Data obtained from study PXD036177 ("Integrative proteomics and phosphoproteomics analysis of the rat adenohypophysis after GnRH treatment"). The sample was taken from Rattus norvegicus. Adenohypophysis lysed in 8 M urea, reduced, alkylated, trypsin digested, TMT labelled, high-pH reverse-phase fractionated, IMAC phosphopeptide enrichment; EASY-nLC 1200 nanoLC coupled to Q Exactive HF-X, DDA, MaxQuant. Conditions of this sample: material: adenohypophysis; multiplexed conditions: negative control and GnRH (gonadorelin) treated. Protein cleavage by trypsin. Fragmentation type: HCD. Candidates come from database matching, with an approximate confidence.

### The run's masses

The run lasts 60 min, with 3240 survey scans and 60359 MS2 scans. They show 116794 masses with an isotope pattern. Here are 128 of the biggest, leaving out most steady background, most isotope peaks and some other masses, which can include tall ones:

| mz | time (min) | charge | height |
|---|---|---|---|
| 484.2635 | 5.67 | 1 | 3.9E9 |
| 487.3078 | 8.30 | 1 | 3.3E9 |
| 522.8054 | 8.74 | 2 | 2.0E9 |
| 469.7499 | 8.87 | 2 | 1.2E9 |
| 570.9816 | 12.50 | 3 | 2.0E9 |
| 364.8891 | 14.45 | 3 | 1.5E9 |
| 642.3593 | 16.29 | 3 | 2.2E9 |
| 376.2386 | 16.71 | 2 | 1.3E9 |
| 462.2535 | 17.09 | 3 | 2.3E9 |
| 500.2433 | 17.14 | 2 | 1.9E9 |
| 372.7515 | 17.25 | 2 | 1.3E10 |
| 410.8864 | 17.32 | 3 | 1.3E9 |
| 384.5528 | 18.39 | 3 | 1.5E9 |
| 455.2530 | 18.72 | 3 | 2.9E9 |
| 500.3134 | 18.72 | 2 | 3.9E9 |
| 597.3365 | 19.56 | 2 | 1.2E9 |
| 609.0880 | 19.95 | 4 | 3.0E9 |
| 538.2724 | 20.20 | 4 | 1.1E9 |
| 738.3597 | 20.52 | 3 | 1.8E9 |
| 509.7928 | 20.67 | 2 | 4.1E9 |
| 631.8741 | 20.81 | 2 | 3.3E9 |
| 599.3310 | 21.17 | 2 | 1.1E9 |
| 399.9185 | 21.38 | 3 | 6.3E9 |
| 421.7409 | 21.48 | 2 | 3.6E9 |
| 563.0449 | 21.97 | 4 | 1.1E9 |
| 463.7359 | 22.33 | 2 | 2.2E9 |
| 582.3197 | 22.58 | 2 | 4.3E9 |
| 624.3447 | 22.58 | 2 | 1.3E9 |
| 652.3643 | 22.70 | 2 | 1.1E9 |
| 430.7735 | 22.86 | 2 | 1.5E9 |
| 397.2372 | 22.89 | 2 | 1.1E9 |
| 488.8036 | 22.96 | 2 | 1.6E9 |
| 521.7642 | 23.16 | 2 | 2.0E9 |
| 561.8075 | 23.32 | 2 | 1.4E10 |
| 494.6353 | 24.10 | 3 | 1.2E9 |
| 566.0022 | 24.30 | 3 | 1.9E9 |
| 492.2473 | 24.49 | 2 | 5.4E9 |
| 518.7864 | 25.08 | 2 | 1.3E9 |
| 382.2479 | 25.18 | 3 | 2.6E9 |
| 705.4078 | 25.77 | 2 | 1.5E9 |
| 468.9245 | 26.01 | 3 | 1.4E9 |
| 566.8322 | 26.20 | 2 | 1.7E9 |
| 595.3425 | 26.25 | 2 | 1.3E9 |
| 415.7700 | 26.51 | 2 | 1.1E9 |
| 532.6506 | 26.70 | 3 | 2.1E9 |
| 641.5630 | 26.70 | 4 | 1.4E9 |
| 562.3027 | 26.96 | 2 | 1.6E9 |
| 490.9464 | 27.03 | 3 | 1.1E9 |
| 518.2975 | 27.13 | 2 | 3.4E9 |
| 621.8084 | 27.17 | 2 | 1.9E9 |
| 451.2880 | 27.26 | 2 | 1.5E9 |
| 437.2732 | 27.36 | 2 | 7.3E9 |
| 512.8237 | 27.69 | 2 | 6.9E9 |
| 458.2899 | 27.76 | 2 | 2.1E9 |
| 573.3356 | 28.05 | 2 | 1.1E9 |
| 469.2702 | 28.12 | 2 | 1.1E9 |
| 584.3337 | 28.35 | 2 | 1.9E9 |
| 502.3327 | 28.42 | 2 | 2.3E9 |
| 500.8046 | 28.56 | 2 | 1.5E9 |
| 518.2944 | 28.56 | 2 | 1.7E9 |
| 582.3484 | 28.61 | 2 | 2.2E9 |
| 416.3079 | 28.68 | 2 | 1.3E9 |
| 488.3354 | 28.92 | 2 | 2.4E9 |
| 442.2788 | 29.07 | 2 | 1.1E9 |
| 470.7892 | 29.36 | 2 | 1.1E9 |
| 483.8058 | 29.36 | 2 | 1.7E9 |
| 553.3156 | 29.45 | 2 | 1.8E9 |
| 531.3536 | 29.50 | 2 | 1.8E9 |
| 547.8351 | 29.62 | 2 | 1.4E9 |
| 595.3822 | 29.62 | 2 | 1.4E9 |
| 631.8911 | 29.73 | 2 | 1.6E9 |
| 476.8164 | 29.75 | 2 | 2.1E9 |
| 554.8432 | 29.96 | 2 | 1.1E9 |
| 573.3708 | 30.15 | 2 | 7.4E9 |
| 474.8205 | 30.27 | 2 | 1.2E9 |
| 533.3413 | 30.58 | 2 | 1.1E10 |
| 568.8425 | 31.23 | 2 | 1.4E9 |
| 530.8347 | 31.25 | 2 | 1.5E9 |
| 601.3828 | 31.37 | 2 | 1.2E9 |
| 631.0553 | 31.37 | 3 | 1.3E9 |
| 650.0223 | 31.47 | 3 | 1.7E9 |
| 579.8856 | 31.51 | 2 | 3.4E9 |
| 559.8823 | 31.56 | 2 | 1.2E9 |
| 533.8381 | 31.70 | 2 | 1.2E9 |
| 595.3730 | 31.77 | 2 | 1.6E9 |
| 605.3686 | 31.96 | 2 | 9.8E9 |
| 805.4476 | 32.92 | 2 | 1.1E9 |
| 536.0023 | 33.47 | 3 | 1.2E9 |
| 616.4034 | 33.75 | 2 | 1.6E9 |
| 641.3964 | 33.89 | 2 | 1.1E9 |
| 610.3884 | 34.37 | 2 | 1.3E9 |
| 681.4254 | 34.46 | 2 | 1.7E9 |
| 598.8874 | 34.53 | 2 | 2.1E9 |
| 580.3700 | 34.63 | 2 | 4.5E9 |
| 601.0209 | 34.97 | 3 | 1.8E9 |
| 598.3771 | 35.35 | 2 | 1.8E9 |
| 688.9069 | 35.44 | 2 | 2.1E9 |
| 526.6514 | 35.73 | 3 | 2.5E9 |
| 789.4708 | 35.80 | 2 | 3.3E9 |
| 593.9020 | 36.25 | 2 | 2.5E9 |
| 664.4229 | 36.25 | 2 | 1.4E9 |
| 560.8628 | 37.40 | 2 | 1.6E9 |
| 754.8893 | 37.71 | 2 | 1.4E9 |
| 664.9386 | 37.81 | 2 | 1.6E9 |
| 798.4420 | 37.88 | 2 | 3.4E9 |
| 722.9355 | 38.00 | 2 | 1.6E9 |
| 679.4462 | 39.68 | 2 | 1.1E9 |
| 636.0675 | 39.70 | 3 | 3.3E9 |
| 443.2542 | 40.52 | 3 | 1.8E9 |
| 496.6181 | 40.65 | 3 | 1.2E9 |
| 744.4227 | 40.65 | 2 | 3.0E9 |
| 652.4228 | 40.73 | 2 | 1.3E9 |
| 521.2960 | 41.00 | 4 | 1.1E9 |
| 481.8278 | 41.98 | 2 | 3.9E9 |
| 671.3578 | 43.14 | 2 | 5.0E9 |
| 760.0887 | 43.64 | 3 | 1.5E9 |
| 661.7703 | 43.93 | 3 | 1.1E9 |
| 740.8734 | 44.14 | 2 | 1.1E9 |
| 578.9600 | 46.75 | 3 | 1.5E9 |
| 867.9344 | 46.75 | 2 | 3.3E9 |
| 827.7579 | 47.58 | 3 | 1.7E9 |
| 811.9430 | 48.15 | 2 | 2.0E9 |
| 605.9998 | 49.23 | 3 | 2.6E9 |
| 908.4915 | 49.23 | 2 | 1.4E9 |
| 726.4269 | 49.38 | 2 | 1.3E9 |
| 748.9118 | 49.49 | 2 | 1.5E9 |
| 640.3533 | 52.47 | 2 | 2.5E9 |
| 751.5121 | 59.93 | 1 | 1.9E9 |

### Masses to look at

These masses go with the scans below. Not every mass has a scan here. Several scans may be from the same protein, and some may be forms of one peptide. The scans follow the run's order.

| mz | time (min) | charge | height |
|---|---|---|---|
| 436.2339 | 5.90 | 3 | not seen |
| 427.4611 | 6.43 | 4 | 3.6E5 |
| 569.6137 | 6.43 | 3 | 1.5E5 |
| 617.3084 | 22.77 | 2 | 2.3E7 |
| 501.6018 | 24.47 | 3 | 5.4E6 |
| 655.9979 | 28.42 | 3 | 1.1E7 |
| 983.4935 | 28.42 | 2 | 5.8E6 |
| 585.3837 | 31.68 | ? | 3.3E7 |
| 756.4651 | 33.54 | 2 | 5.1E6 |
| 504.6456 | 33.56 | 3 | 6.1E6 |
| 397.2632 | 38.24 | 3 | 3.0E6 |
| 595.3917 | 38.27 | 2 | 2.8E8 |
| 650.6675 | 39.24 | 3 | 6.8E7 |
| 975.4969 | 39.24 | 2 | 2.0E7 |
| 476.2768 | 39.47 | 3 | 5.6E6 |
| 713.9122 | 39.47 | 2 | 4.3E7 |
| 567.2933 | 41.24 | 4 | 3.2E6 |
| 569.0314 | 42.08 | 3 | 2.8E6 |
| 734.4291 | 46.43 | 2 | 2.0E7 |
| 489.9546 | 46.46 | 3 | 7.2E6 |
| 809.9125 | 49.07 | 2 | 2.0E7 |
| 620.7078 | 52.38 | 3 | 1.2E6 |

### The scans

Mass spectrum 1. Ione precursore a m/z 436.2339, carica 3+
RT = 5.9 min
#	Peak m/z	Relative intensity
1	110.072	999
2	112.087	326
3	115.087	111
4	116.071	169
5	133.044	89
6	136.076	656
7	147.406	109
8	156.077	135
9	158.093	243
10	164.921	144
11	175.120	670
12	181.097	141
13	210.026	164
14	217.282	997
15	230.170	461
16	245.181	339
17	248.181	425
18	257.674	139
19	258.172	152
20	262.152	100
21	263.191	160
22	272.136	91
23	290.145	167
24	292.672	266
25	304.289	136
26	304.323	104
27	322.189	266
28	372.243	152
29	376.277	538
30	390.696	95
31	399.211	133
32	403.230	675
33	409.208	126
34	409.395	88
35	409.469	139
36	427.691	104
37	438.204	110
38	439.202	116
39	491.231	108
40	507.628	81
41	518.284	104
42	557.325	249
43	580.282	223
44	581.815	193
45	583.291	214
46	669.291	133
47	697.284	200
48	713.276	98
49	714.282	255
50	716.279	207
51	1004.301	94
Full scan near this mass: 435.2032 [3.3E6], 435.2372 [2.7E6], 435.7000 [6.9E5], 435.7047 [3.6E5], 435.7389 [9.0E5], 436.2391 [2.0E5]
Plausible peptides: unassigned

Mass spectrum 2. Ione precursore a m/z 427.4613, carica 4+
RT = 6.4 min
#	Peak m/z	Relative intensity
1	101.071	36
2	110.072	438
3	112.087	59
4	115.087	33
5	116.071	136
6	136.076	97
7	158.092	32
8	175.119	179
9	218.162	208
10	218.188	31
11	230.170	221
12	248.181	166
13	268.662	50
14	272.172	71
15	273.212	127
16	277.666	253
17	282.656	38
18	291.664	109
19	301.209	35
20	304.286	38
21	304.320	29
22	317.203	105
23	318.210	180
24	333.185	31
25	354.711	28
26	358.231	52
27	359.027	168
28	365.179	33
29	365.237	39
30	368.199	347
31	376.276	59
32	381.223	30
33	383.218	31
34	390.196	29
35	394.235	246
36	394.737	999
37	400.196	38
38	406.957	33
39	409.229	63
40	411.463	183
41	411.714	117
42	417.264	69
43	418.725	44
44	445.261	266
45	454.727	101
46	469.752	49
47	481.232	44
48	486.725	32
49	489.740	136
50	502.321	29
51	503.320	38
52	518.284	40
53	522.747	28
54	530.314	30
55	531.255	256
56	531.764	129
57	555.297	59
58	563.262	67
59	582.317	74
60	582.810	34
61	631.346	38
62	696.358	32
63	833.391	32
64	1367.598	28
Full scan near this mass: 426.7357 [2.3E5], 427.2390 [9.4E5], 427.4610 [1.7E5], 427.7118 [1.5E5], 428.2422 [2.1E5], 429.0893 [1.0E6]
Plausible peptides: {"[+229.1629]-AGSHM[+15.9949]QDYGSRPR": "almost certain"}
Identified fragments: {"101.07": "imm Q", "110.07": "imm H", "112.09": "imm R-NH3", "136.08": "imm Y", "158.09": "y1-NH3", "175.12": "y1", "230.17": "tag ion", "272.17": "y2", "273.21": "a1", "277.67": "y5-H2O^2", "282.66": "b4-H2O^2", "291.66": "b4^2", "301.21": "b1", "358.23": "b2", "365.18": "b5^2", "368.20": "y6^2", "411.46": "parent-CH4SO^4", "411.71": "parent-CH4SO^4 13C", "417.26": "a3", "445.26": "b3", "481.23": "y8-NH3^2", "486.73": "b7^2", "489.74": "y8^2", "555.30": "y5-NH3", "563.26": "y9^2", "582.32": "b4", "833.39": "y7-NH3"}

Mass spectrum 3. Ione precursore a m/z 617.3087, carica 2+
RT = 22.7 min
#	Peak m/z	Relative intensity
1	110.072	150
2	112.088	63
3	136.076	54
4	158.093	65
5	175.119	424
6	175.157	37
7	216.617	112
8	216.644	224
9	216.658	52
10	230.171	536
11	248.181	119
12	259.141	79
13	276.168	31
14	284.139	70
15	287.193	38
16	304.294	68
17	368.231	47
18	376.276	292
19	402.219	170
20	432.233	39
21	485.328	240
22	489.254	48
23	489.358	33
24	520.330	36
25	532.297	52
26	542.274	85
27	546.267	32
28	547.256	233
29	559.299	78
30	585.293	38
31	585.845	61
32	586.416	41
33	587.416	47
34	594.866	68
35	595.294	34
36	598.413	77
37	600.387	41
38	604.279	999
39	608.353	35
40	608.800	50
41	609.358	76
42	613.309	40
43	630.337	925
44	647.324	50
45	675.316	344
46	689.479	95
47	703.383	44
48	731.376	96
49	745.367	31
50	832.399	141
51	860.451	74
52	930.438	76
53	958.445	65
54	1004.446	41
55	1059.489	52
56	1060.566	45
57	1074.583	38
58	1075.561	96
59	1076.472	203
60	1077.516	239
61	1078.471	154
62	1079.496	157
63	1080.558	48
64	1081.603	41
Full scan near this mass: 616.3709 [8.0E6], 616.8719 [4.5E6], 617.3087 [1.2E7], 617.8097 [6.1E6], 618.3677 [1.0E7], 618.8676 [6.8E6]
Plausible peptides: {"[+229.1629]-GDSDAPWTR": "almost certain"}
Identified fragments: {"112.09": "imm R-NH3", "158.09": "y1-NH3", "175.12": "y1", "230.17": "tag ion", "259.14": "y2-NH3", "276.17": "y2", "284.14": "internal-PW", "287.19": "b1", "402.22": "b2", "489.25": "b3", "542.27": "y4-NH3", "559.30": "y4", "604.28": "b4", "608.80": "parent-NH3^2", "613.31": "y5-NH3", "630.34": "y5", "647.32": "a5", "675.32": "b5", "745.37": "y6", "832.40": "y7", "958.45": "b7", "1059.49": "b8"}

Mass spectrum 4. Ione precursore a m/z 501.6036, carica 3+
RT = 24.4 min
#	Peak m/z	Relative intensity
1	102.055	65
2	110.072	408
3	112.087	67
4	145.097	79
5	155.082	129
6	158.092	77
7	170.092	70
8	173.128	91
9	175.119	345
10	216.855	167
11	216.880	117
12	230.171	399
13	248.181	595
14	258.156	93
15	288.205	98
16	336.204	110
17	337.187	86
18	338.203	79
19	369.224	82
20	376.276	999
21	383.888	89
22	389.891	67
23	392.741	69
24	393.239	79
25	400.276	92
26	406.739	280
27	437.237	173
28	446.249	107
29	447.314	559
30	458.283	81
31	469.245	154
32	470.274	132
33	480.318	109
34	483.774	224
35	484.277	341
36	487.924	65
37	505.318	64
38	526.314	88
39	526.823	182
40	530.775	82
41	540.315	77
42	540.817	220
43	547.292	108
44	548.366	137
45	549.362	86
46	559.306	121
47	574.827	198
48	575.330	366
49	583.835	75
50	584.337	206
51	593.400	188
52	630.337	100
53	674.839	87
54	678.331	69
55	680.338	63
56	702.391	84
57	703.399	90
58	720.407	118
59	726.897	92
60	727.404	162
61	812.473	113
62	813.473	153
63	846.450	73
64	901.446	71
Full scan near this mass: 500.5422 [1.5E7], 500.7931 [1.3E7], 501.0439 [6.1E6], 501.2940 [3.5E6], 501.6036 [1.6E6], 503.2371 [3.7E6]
Compared with scan 3, the neutral mass is about 269.19 Da heavier. Shared peaks include scan 3's y1, y4 and y5.
Plausible peptides: {"[+229.1629]-IRGDSDAPWTR": "about even"}
Identified fragments: {"112.09": "imm R-NH3", "158.09": "y1-NH3", "175.12": "y1", "230.17": "tag ion", "258.16": "y2-H2O", "336.20": "b4^2", "437.24": "b6^2", "559.31": "y4", "630.34": "y5"}

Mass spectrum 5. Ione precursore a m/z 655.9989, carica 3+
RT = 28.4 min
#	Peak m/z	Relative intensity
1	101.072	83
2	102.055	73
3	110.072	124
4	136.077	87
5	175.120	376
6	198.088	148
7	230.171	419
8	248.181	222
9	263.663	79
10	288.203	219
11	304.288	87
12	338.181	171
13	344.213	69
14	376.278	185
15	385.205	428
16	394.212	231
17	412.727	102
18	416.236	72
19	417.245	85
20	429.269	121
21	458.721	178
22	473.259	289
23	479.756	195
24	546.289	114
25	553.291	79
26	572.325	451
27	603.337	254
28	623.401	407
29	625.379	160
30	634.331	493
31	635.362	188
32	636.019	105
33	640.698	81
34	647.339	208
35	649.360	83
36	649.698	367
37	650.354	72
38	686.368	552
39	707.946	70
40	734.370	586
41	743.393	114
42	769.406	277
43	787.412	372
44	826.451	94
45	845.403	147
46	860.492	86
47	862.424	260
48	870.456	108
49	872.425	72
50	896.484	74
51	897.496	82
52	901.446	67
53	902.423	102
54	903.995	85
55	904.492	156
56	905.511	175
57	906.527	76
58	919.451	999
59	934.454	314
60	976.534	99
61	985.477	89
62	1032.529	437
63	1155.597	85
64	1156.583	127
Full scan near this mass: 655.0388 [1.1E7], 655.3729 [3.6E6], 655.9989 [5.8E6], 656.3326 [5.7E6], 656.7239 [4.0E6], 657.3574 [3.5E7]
Plausible peptides: {"[+229.1629]-NEVNTM[+15.9949]LGQSTEELR": "almost certain"}
Identified fragments: {"101.07": "imm Q", "102.06": "imm E", "175.12": "y1", "230.17": "tag ion", "288.20": "y2", "344.21": "b1", "417.25": "y3", "473.26": "b2", "546.29": "y4", "572.33": "b3", "647.34": "y5", "686.37": "b4", "734.37": "y6", "769.41": "b5-H2O", "787.41": "b5", "845.40": "y7-NH3", "862.42": "y7", "870.46": "b6-CH4SO", "901.45": "y8-H2O", "902.42": "y8-NH3", "919.45": "y8", "934.45": "b6", "1032.53": "y9"}

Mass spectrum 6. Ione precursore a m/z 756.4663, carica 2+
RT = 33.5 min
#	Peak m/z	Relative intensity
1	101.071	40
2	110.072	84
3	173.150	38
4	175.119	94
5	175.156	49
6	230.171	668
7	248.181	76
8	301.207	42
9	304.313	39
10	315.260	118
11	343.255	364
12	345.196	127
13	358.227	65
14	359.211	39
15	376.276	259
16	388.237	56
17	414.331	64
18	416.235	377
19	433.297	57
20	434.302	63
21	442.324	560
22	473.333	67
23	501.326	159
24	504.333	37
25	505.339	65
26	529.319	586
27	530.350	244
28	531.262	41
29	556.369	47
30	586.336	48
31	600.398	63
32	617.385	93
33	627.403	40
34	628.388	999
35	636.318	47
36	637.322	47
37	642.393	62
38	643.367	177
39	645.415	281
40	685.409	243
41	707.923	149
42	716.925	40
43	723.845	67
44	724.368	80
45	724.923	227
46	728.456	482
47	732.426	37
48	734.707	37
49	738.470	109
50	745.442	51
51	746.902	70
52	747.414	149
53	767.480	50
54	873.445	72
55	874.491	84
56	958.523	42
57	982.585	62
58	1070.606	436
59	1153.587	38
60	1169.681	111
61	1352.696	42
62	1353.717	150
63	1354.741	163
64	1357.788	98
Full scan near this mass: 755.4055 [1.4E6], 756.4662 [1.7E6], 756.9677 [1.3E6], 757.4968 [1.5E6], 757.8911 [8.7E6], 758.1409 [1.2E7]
Plausible peptides: {"[+229.1629]-IVPVEQSPGK[+229.1629]": "almost certain"}
Identified fragments: {"101.07": "imm Q", "230.17": "tag ion", "315.26": "a1", "343.26": "b1", "376.28": "y1", "414.33": "a2", "433.30": "y2", "442.32": "b2", "530.35": "y3", "617.39": "y4", "745.44": "y5", "767.48": "b5", "874.49": "y6", "982.59": "b7", "1070.61": "y8", "1169.68": "y9"}

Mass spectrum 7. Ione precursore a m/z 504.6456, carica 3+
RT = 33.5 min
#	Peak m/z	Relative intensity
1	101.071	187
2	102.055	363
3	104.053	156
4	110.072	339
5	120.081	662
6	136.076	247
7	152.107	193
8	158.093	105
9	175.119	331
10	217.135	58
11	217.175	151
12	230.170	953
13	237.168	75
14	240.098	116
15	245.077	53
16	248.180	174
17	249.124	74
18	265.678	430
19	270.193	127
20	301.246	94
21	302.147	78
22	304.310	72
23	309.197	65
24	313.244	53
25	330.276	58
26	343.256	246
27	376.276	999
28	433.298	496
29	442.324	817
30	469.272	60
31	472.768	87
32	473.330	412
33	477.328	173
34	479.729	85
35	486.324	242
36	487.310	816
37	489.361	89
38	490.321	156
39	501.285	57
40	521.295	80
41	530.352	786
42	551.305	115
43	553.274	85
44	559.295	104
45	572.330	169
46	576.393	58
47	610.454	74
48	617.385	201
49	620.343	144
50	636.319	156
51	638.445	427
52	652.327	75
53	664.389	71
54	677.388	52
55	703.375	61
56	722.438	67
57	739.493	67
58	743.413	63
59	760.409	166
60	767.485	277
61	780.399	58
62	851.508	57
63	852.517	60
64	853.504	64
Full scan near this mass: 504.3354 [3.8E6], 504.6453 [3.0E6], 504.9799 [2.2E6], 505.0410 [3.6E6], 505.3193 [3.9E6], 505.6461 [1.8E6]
Same neutral mass as scan 6, in a different charge state and at about the same time. Recurring here: scan 6's b1, b2, b5, y1, y2, y3 and y4.
Plausible peptides: {"[+229.1629]-IVPVEQSPGK[+229.1629]": "almost certain"}
Identified fragments: {"101.07": "imm Q", "102.06": "imm E", "230.17": "tag ion", "265.68": "y3^2", "309.20": "y4^2", "343.26": "b1", "376.28": "y1", "433.30": "y2", "442.32": "b2", "530.35": "y3", "610.45": "a4", "617.39": "y4", "638.45": "b4", "739.49": "a5", "767.49": "b5"}

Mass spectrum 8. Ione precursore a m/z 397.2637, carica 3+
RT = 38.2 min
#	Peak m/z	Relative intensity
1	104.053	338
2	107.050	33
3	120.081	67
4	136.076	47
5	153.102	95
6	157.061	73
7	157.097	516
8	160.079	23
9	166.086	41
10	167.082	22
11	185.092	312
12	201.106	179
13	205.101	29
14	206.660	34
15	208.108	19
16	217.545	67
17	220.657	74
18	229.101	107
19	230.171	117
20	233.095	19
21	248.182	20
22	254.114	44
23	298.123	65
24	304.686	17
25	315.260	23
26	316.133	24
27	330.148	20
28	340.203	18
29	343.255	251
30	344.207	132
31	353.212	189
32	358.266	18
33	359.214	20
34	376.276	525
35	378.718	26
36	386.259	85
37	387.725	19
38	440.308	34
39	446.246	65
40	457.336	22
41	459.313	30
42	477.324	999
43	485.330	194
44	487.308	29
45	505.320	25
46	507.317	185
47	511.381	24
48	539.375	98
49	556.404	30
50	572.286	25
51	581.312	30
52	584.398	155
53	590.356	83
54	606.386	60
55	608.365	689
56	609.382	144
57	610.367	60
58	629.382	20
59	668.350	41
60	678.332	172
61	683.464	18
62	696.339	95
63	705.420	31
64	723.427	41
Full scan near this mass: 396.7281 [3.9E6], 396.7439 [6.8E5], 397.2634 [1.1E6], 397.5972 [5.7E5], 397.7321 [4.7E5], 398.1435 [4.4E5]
Plausible peptides: {"[+229.1629]-GVVVVMK[+229.1629]": "highly likely"}
Identified fragments: {"104.05": "imm M", "230.17": "tag ion", "358.27": "a2", "376.28": "y1", "386.26": "b2", "457.34": "a3", "485.33": "b3", "507.32": "y2", "556.40": "a4", "584.40": "b4", "606.39": "y3", "683.46": "b5"}

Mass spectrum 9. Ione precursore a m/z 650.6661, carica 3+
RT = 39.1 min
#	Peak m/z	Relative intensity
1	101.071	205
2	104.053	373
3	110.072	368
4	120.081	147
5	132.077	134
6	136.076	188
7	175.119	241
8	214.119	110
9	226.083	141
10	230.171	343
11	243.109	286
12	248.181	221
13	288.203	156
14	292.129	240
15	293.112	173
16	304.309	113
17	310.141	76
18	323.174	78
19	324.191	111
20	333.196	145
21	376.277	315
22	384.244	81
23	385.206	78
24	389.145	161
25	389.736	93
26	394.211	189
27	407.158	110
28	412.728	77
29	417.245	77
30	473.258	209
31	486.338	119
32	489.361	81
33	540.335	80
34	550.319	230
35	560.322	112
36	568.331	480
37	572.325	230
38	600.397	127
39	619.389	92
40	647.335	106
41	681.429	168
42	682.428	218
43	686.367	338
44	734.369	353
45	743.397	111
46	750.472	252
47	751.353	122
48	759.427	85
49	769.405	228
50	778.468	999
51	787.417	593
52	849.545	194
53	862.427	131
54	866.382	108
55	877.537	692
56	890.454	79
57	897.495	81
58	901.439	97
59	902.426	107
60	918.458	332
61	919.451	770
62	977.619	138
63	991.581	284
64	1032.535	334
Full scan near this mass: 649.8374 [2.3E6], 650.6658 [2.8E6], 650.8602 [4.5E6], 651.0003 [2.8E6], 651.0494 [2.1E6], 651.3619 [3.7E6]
Compared with scan 5, the neutral mass is about 16.00 Da lighter. Shared peaks include that scan's y1, y2, y3, y5, y6, y7, y8 and y9. Moved by the same mass: scan 5's b6 to 918.46.
Plausible peptides: {"[+229.1629]-NEVNTMLGQSTEELR": "almost certain"}
Identified fragments: {"101.07": "imm Q", "104.05": "imm M", "175.12": "y1", "230.17": "tag ion", "288.20": "y2", "417.25": "y3", "473.26": "b2", "572.33": "b3", "647.34": "y5", "686.37": "b4", "734.37": "y6", "759.43": "a5", "769.41": "b5-H2O", "787.42": "b5", "862.43": "y7", "901.44": "b6-NH3", "902.43": "y8-NH3", "918.46": "b6", "919.45": "y8", "1032.54": "y9"}

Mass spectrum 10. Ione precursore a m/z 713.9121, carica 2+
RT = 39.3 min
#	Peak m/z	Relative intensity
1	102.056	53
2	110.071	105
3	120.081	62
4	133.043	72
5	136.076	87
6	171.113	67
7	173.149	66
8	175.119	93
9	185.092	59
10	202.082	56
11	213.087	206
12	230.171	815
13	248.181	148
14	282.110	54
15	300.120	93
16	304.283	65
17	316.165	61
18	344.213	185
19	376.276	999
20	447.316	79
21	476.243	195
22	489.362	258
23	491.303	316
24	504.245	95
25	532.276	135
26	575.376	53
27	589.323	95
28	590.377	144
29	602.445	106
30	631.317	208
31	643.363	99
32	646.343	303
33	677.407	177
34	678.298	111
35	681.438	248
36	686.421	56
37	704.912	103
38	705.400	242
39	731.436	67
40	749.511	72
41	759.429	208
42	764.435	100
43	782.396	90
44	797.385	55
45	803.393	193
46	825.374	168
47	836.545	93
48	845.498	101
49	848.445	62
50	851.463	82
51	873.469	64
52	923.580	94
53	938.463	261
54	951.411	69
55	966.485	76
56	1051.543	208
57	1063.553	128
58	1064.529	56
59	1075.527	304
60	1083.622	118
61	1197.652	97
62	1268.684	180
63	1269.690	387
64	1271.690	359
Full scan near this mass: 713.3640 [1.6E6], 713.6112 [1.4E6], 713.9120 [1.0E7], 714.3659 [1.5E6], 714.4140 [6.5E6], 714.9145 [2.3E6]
Plausible peptides: {"[+229.1629]-NC[+57.0215]SSFLIK[+229.1629]": "almost certain"}
Identified fragments: {"120.08": "imm F", "133.04": "imm C(cam)", "230.17": "tag ion", "344.21": "b1", "376.28": "y1", "476.24": "a2", "489.36": "y2", "504.25": "b2", "602.45": "y3", "704.91": "parent-H2O^2", "705.40": "parent-NH3^2", "749.51": "y4", "797.39": "a5", "825.37": "b5", "836.55": "y5", "923.58": "y6", "938.46": "b6", "1051.54": "b7", "1083.62": "y7"}

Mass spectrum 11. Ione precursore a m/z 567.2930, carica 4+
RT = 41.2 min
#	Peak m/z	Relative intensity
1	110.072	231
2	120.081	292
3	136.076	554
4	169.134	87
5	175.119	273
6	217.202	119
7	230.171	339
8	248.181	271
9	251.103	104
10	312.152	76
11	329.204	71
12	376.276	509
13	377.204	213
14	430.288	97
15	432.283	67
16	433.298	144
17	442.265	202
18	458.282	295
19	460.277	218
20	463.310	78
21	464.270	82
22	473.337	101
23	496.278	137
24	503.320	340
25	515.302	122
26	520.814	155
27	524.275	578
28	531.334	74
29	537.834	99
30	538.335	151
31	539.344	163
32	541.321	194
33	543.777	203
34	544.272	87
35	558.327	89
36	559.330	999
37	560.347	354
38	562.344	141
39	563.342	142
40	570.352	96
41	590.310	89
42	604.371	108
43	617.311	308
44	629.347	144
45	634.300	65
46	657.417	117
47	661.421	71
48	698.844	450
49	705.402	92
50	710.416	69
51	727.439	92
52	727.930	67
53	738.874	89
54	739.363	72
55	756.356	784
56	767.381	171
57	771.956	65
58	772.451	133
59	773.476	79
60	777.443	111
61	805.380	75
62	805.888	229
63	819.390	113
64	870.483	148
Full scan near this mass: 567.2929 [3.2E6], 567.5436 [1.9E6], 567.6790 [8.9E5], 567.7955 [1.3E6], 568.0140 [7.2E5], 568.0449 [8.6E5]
Plausible peptides: {"[+229.1629]-LDTPVDYFYRPETQHR": "almost certain"}
Identified fragments: {"110.07": "imm H", "120.08": "imm F", "136.08": "imm Y", "175.12": "y1", "230.17": "tag ion", "430.29": "a2", "458.28": "b2", "531.33": "a3", "541.32": "b3-H2O", "543.78": "y8^2", "559.33": "b3", "617.31": "y9^2", "698.84": "y10^2", "756.36": "y11^2", "767.38": "y6", "805.89": "y12^2", "870.48": "b6"}

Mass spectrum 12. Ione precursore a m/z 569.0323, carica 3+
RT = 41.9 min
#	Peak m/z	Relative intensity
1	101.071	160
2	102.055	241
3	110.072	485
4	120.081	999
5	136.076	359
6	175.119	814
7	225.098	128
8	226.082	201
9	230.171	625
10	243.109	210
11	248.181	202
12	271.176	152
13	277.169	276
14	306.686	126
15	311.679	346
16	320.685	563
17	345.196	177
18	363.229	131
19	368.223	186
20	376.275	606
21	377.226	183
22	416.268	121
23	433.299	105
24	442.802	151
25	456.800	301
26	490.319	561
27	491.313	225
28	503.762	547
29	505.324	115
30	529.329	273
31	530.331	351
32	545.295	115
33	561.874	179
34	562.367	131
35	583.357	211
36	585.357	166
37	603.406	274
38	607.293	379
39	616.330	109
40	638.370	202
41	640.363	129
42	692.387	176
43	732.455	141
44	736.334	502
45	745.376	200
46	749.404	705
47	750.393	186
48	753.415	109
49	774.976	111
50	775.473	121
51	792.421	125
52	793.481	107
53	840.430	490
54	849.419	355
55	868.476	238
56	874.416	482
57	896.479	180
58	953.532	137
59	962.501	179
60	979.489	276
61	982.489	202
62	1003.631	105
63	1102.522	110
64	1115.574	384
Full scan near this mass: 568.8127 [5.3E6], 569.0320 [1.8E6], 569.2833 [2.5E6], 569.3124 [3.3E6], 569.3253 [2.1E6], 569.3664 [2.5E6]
Plausible peptides: {"[+229.1629]-DK[+229.1629]PLPIPPTLR": "highly likely"}
Identified fragments: {"175.12": "y1", "230.17": "tag ion", "271.18": "y2-NH3", "345.20": "b1", "456.80": "b4^2", "505.32": "b5^2", "561.87": "b6^2", "583.36": "y5", "1003.63": "y9"}
Likely interfering peptide: [+229.1629]-WEAEEVELNK[+229.1629] (3+), giving y1 376.28, y2 490.32, b2 545.30, y3 603.41, b3 616.33, b4 745.38, b5 874.42, b7 1102.52

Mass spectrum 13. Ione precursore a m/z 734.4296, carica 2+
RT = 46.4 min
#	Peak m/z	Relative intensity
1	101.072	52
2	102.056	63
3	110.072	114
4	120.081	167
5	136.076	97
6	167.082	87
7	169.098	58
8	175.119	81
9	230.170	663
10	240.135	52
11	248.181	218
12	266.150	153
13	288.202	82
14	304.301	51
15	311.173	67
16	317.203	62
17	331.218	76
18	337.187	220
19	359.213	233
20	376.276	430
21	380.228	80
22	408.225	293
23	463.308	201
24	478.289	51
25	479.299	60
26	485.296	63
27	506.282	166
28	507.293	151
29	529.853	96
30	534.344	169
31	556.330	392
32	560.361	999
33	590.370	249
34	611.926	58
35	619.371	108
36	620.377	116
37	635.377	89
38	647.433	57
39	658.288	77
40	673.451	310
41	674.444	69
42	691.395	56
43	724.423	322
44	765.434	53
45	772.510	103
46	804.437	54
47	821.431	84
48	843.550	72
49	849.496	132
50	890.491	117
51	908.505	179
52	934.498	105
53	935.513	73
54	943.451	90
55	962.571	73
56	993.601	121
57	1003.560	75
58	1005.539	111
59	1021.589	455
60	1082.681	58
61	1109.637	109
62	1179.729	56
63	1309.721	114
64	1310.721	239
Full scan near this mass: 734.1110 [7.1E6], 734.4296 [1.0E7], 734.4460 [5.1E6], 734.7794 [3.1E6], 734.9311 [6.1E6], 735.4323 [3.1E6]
Plausible peptides: {"[+229.1629]-EFLDSLASK[+229.1629]": "almost certain"}
Identified fragments: {"102.06": "imm E", "120.08": "imm F", "230.17": "tag ion", "331.22": "a1", "359.21": "b1", "376.28": "y1", "463.31": "y2", "478.29": "a2", "506.28": "b2", "534.34": "y3", "619.37": "b3", "647.43": "y4", "821.43": "b5", "849.50": "y6", "934.50": "b6", "962.57": "y7", "1005.54": "b7", "1109.64": "y8"}
Likely interfering peptide: [+229.1629]-SPAAPAPSLPPAAAVLPSK[+229.1629] (3+), giving b3 485.30, b4 556.33, y3 560.36, b6 724.42, y5 772.51, y6 843.55, b8 908.51, b9 1021.59, y9 1082.68, y10 1179.73

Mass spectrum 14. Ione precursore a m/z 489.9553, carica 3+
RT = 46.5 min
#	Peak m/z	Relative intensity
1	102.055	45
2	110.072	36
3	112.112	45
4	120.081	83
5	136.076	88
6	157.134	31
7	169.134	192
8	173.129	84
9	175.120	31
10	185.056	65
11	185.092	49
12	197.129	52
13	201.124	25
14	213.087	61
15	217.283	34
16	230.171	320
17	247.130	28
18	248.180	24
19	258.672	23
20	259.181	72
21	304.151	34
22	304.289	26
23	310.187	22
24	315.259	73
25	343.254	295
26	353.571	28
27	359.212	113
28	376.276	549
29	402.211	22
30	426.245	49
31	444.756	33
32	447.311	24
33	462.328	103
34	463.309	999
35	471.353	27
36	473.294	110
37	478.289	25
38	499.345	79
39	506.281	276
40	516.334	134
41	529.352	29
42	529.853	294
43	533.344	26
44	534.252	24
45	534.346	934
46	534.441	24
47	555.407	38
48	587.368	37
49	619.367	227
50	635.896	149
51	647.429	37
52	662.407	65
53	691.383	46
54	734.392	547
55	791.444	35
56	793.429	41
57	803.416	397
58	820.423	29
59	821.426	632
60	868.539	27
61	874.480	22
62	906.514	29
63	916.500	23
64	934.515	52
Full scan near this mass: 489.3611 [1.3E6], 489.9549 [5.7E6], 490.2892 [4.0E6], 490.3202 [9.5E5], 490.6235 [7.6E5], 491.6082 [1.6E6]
The same neutral mass as scan 13, in a different charge state and at about the same time. Shared peaks include scan 13's b2, b3, b5, b6, y1, y2, y3 and y4.
Plausible peptides: {"[+229.1629]-EFLDSLASK[+229.1629]": "almost certain"}
Identified fragments: {"102.06": "imm E", "120.08": "imm F", "173.13": "internal-SL-CO", "201.12": "internal-SL", "230.17": "tag ion", "258.67": "y3-H2O^2", "359.21": "b1", "376.28": "y1", "463.31": "y2", "478.29": "a2", "506.28": "b2", "516.33": "y3-H2O", "534.35": "y3", "619.37": "b3", "647.43": "y4", "734.39": "b4", "793.43": "a5", "803.42": "b5-H2O", "821.43": "b5", "906.51": "a6", "916.50": "b6-H2O", "934.52": "b6"}

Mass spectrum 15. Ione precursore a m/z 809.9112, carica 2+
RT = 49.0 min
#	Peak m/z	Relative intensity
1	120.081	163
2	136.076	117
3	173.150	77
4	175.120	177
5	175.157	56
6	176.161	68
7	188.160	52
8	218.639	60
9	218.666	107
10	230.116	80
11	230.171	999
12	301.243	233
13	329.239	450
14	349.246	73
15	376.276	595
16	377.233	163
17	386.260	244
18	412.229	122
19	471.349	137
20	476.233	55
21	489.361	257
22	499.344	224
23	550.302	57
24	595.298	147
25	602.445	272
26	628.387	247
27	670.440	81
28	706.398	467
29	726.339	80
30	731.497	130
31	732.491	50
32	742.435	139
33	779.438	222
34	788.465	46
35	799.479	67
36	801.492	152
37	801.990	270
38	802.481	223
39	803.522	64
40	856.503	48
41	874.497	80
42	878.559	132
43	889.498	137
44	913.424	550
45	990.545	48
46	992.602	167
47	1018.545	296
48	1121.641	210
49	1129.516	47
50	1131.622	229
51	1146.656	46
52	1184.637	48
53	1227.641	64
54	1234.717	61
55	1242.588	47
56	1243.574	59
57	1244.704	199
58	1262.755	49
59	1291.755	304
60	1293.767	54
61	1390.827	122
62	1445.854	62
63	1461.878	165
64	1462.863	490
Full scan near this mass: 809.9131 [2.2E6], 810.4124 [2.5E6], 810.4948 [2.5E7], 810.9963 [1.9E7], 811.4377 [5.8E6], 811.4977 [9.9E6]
Plausible peptides: {"[+229.1629]-FITDPAYFMER": "almost certain"}
Identified fragments: {"120.08": "imm F", "136.08": "imm Y", "175.12": "y1", "230.17": "tag ion", "349.25": "a1", "377.23": "b1", "706.40": "b4", "874.50": "b6", "913.42": "y7", "1129.52": "y9", "1184.64": "b8", "1242.59": "y10"}
Likely interfering peptide: [+229.1629]-VGIENFELLK[+229.1629] (2+), giving y1 376.28, b2 386.26, y2 489.36, b3 499.34, y3 602.45, b4 628.39, b5 742.44, y5 878.56, b6 889.50, y6 992.60, b7 1018.55, y7 1121.64, b8 1131.62, y9 1291.76

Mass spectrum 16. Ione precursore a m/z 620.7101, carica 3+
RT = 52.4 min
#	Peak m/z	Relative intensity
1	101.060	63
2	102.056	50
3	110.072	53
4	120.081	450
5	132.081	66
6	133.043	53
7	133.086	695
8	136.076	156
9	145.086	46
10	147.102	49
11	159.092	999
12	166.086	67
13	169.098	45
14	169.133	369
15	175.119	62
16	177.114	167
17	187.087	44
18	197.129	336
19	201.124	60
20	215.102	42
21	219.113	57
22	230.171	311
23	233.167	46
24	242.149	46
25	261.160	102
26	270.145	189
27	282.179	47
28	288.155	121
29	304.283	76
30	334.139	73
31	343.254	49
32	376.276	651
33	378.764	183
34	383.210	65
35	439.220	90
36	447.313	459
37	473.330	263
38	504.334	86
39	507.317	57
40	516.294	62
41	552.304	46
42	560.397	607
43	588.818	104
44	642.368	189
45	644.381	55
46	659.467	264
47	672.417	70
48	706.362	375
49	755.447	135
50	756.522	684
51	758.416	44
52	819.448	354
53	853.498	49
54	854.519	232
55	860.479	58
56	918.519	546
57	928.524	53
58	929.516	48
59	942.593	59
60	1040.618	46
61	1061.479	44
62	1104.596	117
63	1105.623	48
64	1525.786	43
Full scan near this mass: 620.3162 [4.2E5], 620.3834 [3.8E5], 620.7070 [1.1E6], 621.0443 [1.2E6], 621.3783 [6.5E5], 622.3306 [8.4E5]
Plausible peptides: {"[+229.1629]-M[+15.9949]LTDIVWPVIAK[+229.1629]": "almost certain"}
Identified fragments: {"159.09": "imm W", "169.13": "internal-PV-CO", "197.13": "internal-PV", "230.17": "tag ion", "376.28": "y1", "378.76": "y5^2", "383.21": "internal-VWP", "447.31": "y2", "560.40": "y3", "642.37": "b4-CH4SO", "659.47": "y4", "706.36": "b4", "755.45": "b5-CH4SO", "756.52": "y5", "819.45": "b5", "854.52": "b6-CH4SO", "918.52": "b6", "942.59": "y6", "1104.60": "b7"}

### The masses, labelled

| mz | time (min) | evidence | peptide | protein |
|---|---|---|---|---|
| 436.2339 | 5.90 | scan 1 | unknown | - |
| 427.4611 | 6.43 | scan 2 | [+229.1629]-AGSHM[+15.9949]QDYGSRPR | Hap1 |
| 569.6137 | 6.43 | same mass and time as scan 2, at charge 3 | [+229.1629]-AGSHM[+15.9949]QDYGSRPR | Hap1 |
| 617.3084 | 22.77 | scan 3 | [+229.1629]-GDSDAPWTR | Hap1 |
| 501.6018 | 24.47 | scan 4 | [+229.1629]-IRGDSDAPWTR (uncertain) | Hap1, if the peptide is right |
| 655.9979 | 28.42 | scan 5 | [+229.1629]-NEVNTM[+15.9949]LGQSTEELR | Apoe |
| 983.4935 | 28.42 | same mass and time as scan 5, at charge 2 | [+229.1629]-NEVNTM[+15.9949]LGQSTEELR | Apoe |
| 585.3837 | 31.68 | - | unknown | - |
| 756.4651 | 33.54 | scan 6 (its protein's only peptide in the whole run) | [+229.1629]-IVPVEQSPGK[+229.1629] | Cnst (rests on one peptide) |
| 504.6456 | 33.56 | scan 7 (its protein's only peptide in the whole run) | [+229.1629]-IVPVEQSPGK[+229.1629] | Cnst (rests on one peptide) |
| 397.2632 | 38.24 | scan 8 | [+229.1629]-GVVVVMK[+229.1629] | Rpl28 |
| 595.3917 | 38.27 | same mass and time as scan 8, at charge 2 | [+229.1629]-GVVVVMK[+229.1629] | Rpl28 |
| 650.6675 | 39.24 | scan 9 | [+229.1629]-NEVNTMLGQSTEELR | Apoe |
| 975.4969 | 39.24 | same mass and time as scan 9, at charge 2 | [+229.1629]-NEVNTMLGQSTEELR | Apoe |
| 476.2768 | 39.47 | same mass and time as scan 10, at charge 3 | [+229.1629]-NC[+57.0215]SSFLIK[+229.1629] | Rpl28 |
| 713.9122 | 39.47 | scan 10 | [+229.1629]-NC[+57.0215]SSFLIK[+229.1629] | Rpl28 |
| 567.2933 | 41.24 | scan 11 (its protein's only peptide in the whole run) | [+229.1629]-LDTPVDYFYRPETQHR | Gtf3c5 (rests on one peptide) |
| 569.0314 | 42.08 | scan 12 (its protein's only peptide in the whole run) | [+229.1629]-DK[+229.1629]PLPIPPTLR | Cbl (rests on one peptide) |
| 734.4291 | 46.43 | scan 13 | [+229.1629]-EFLDSLASK[+229.1629] | Qrich1 |
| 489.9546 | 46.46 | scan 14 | [+229.1629]-EFLDSLASK[+229.1629] | Qrich1 |
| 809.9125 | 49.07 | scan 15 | [+229.1629]-FITDPAYFMER | Hap1 |
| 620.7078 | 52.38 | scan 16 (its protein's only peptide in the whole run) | [+229.1629]-M[+15.9949]LTDIVWPVIAK[+229.1629] | Coasy (rests on one peptide) |

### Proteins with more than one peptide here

- Scans 2, 3 and 15: 3 peptides of Huntingtin-associated protein 1 (Hap1, P54256). These scans cover residues 72-80, 379-391 and 441-451 of its 629 residues. Scan 4 may belong here too.
- Scans 8 and 10: 2 peptides of Large ribosomal subunit protein eL28 (Rpl28, P17702). These scans cover residues 12-19 and 59-65 of its 137 residues.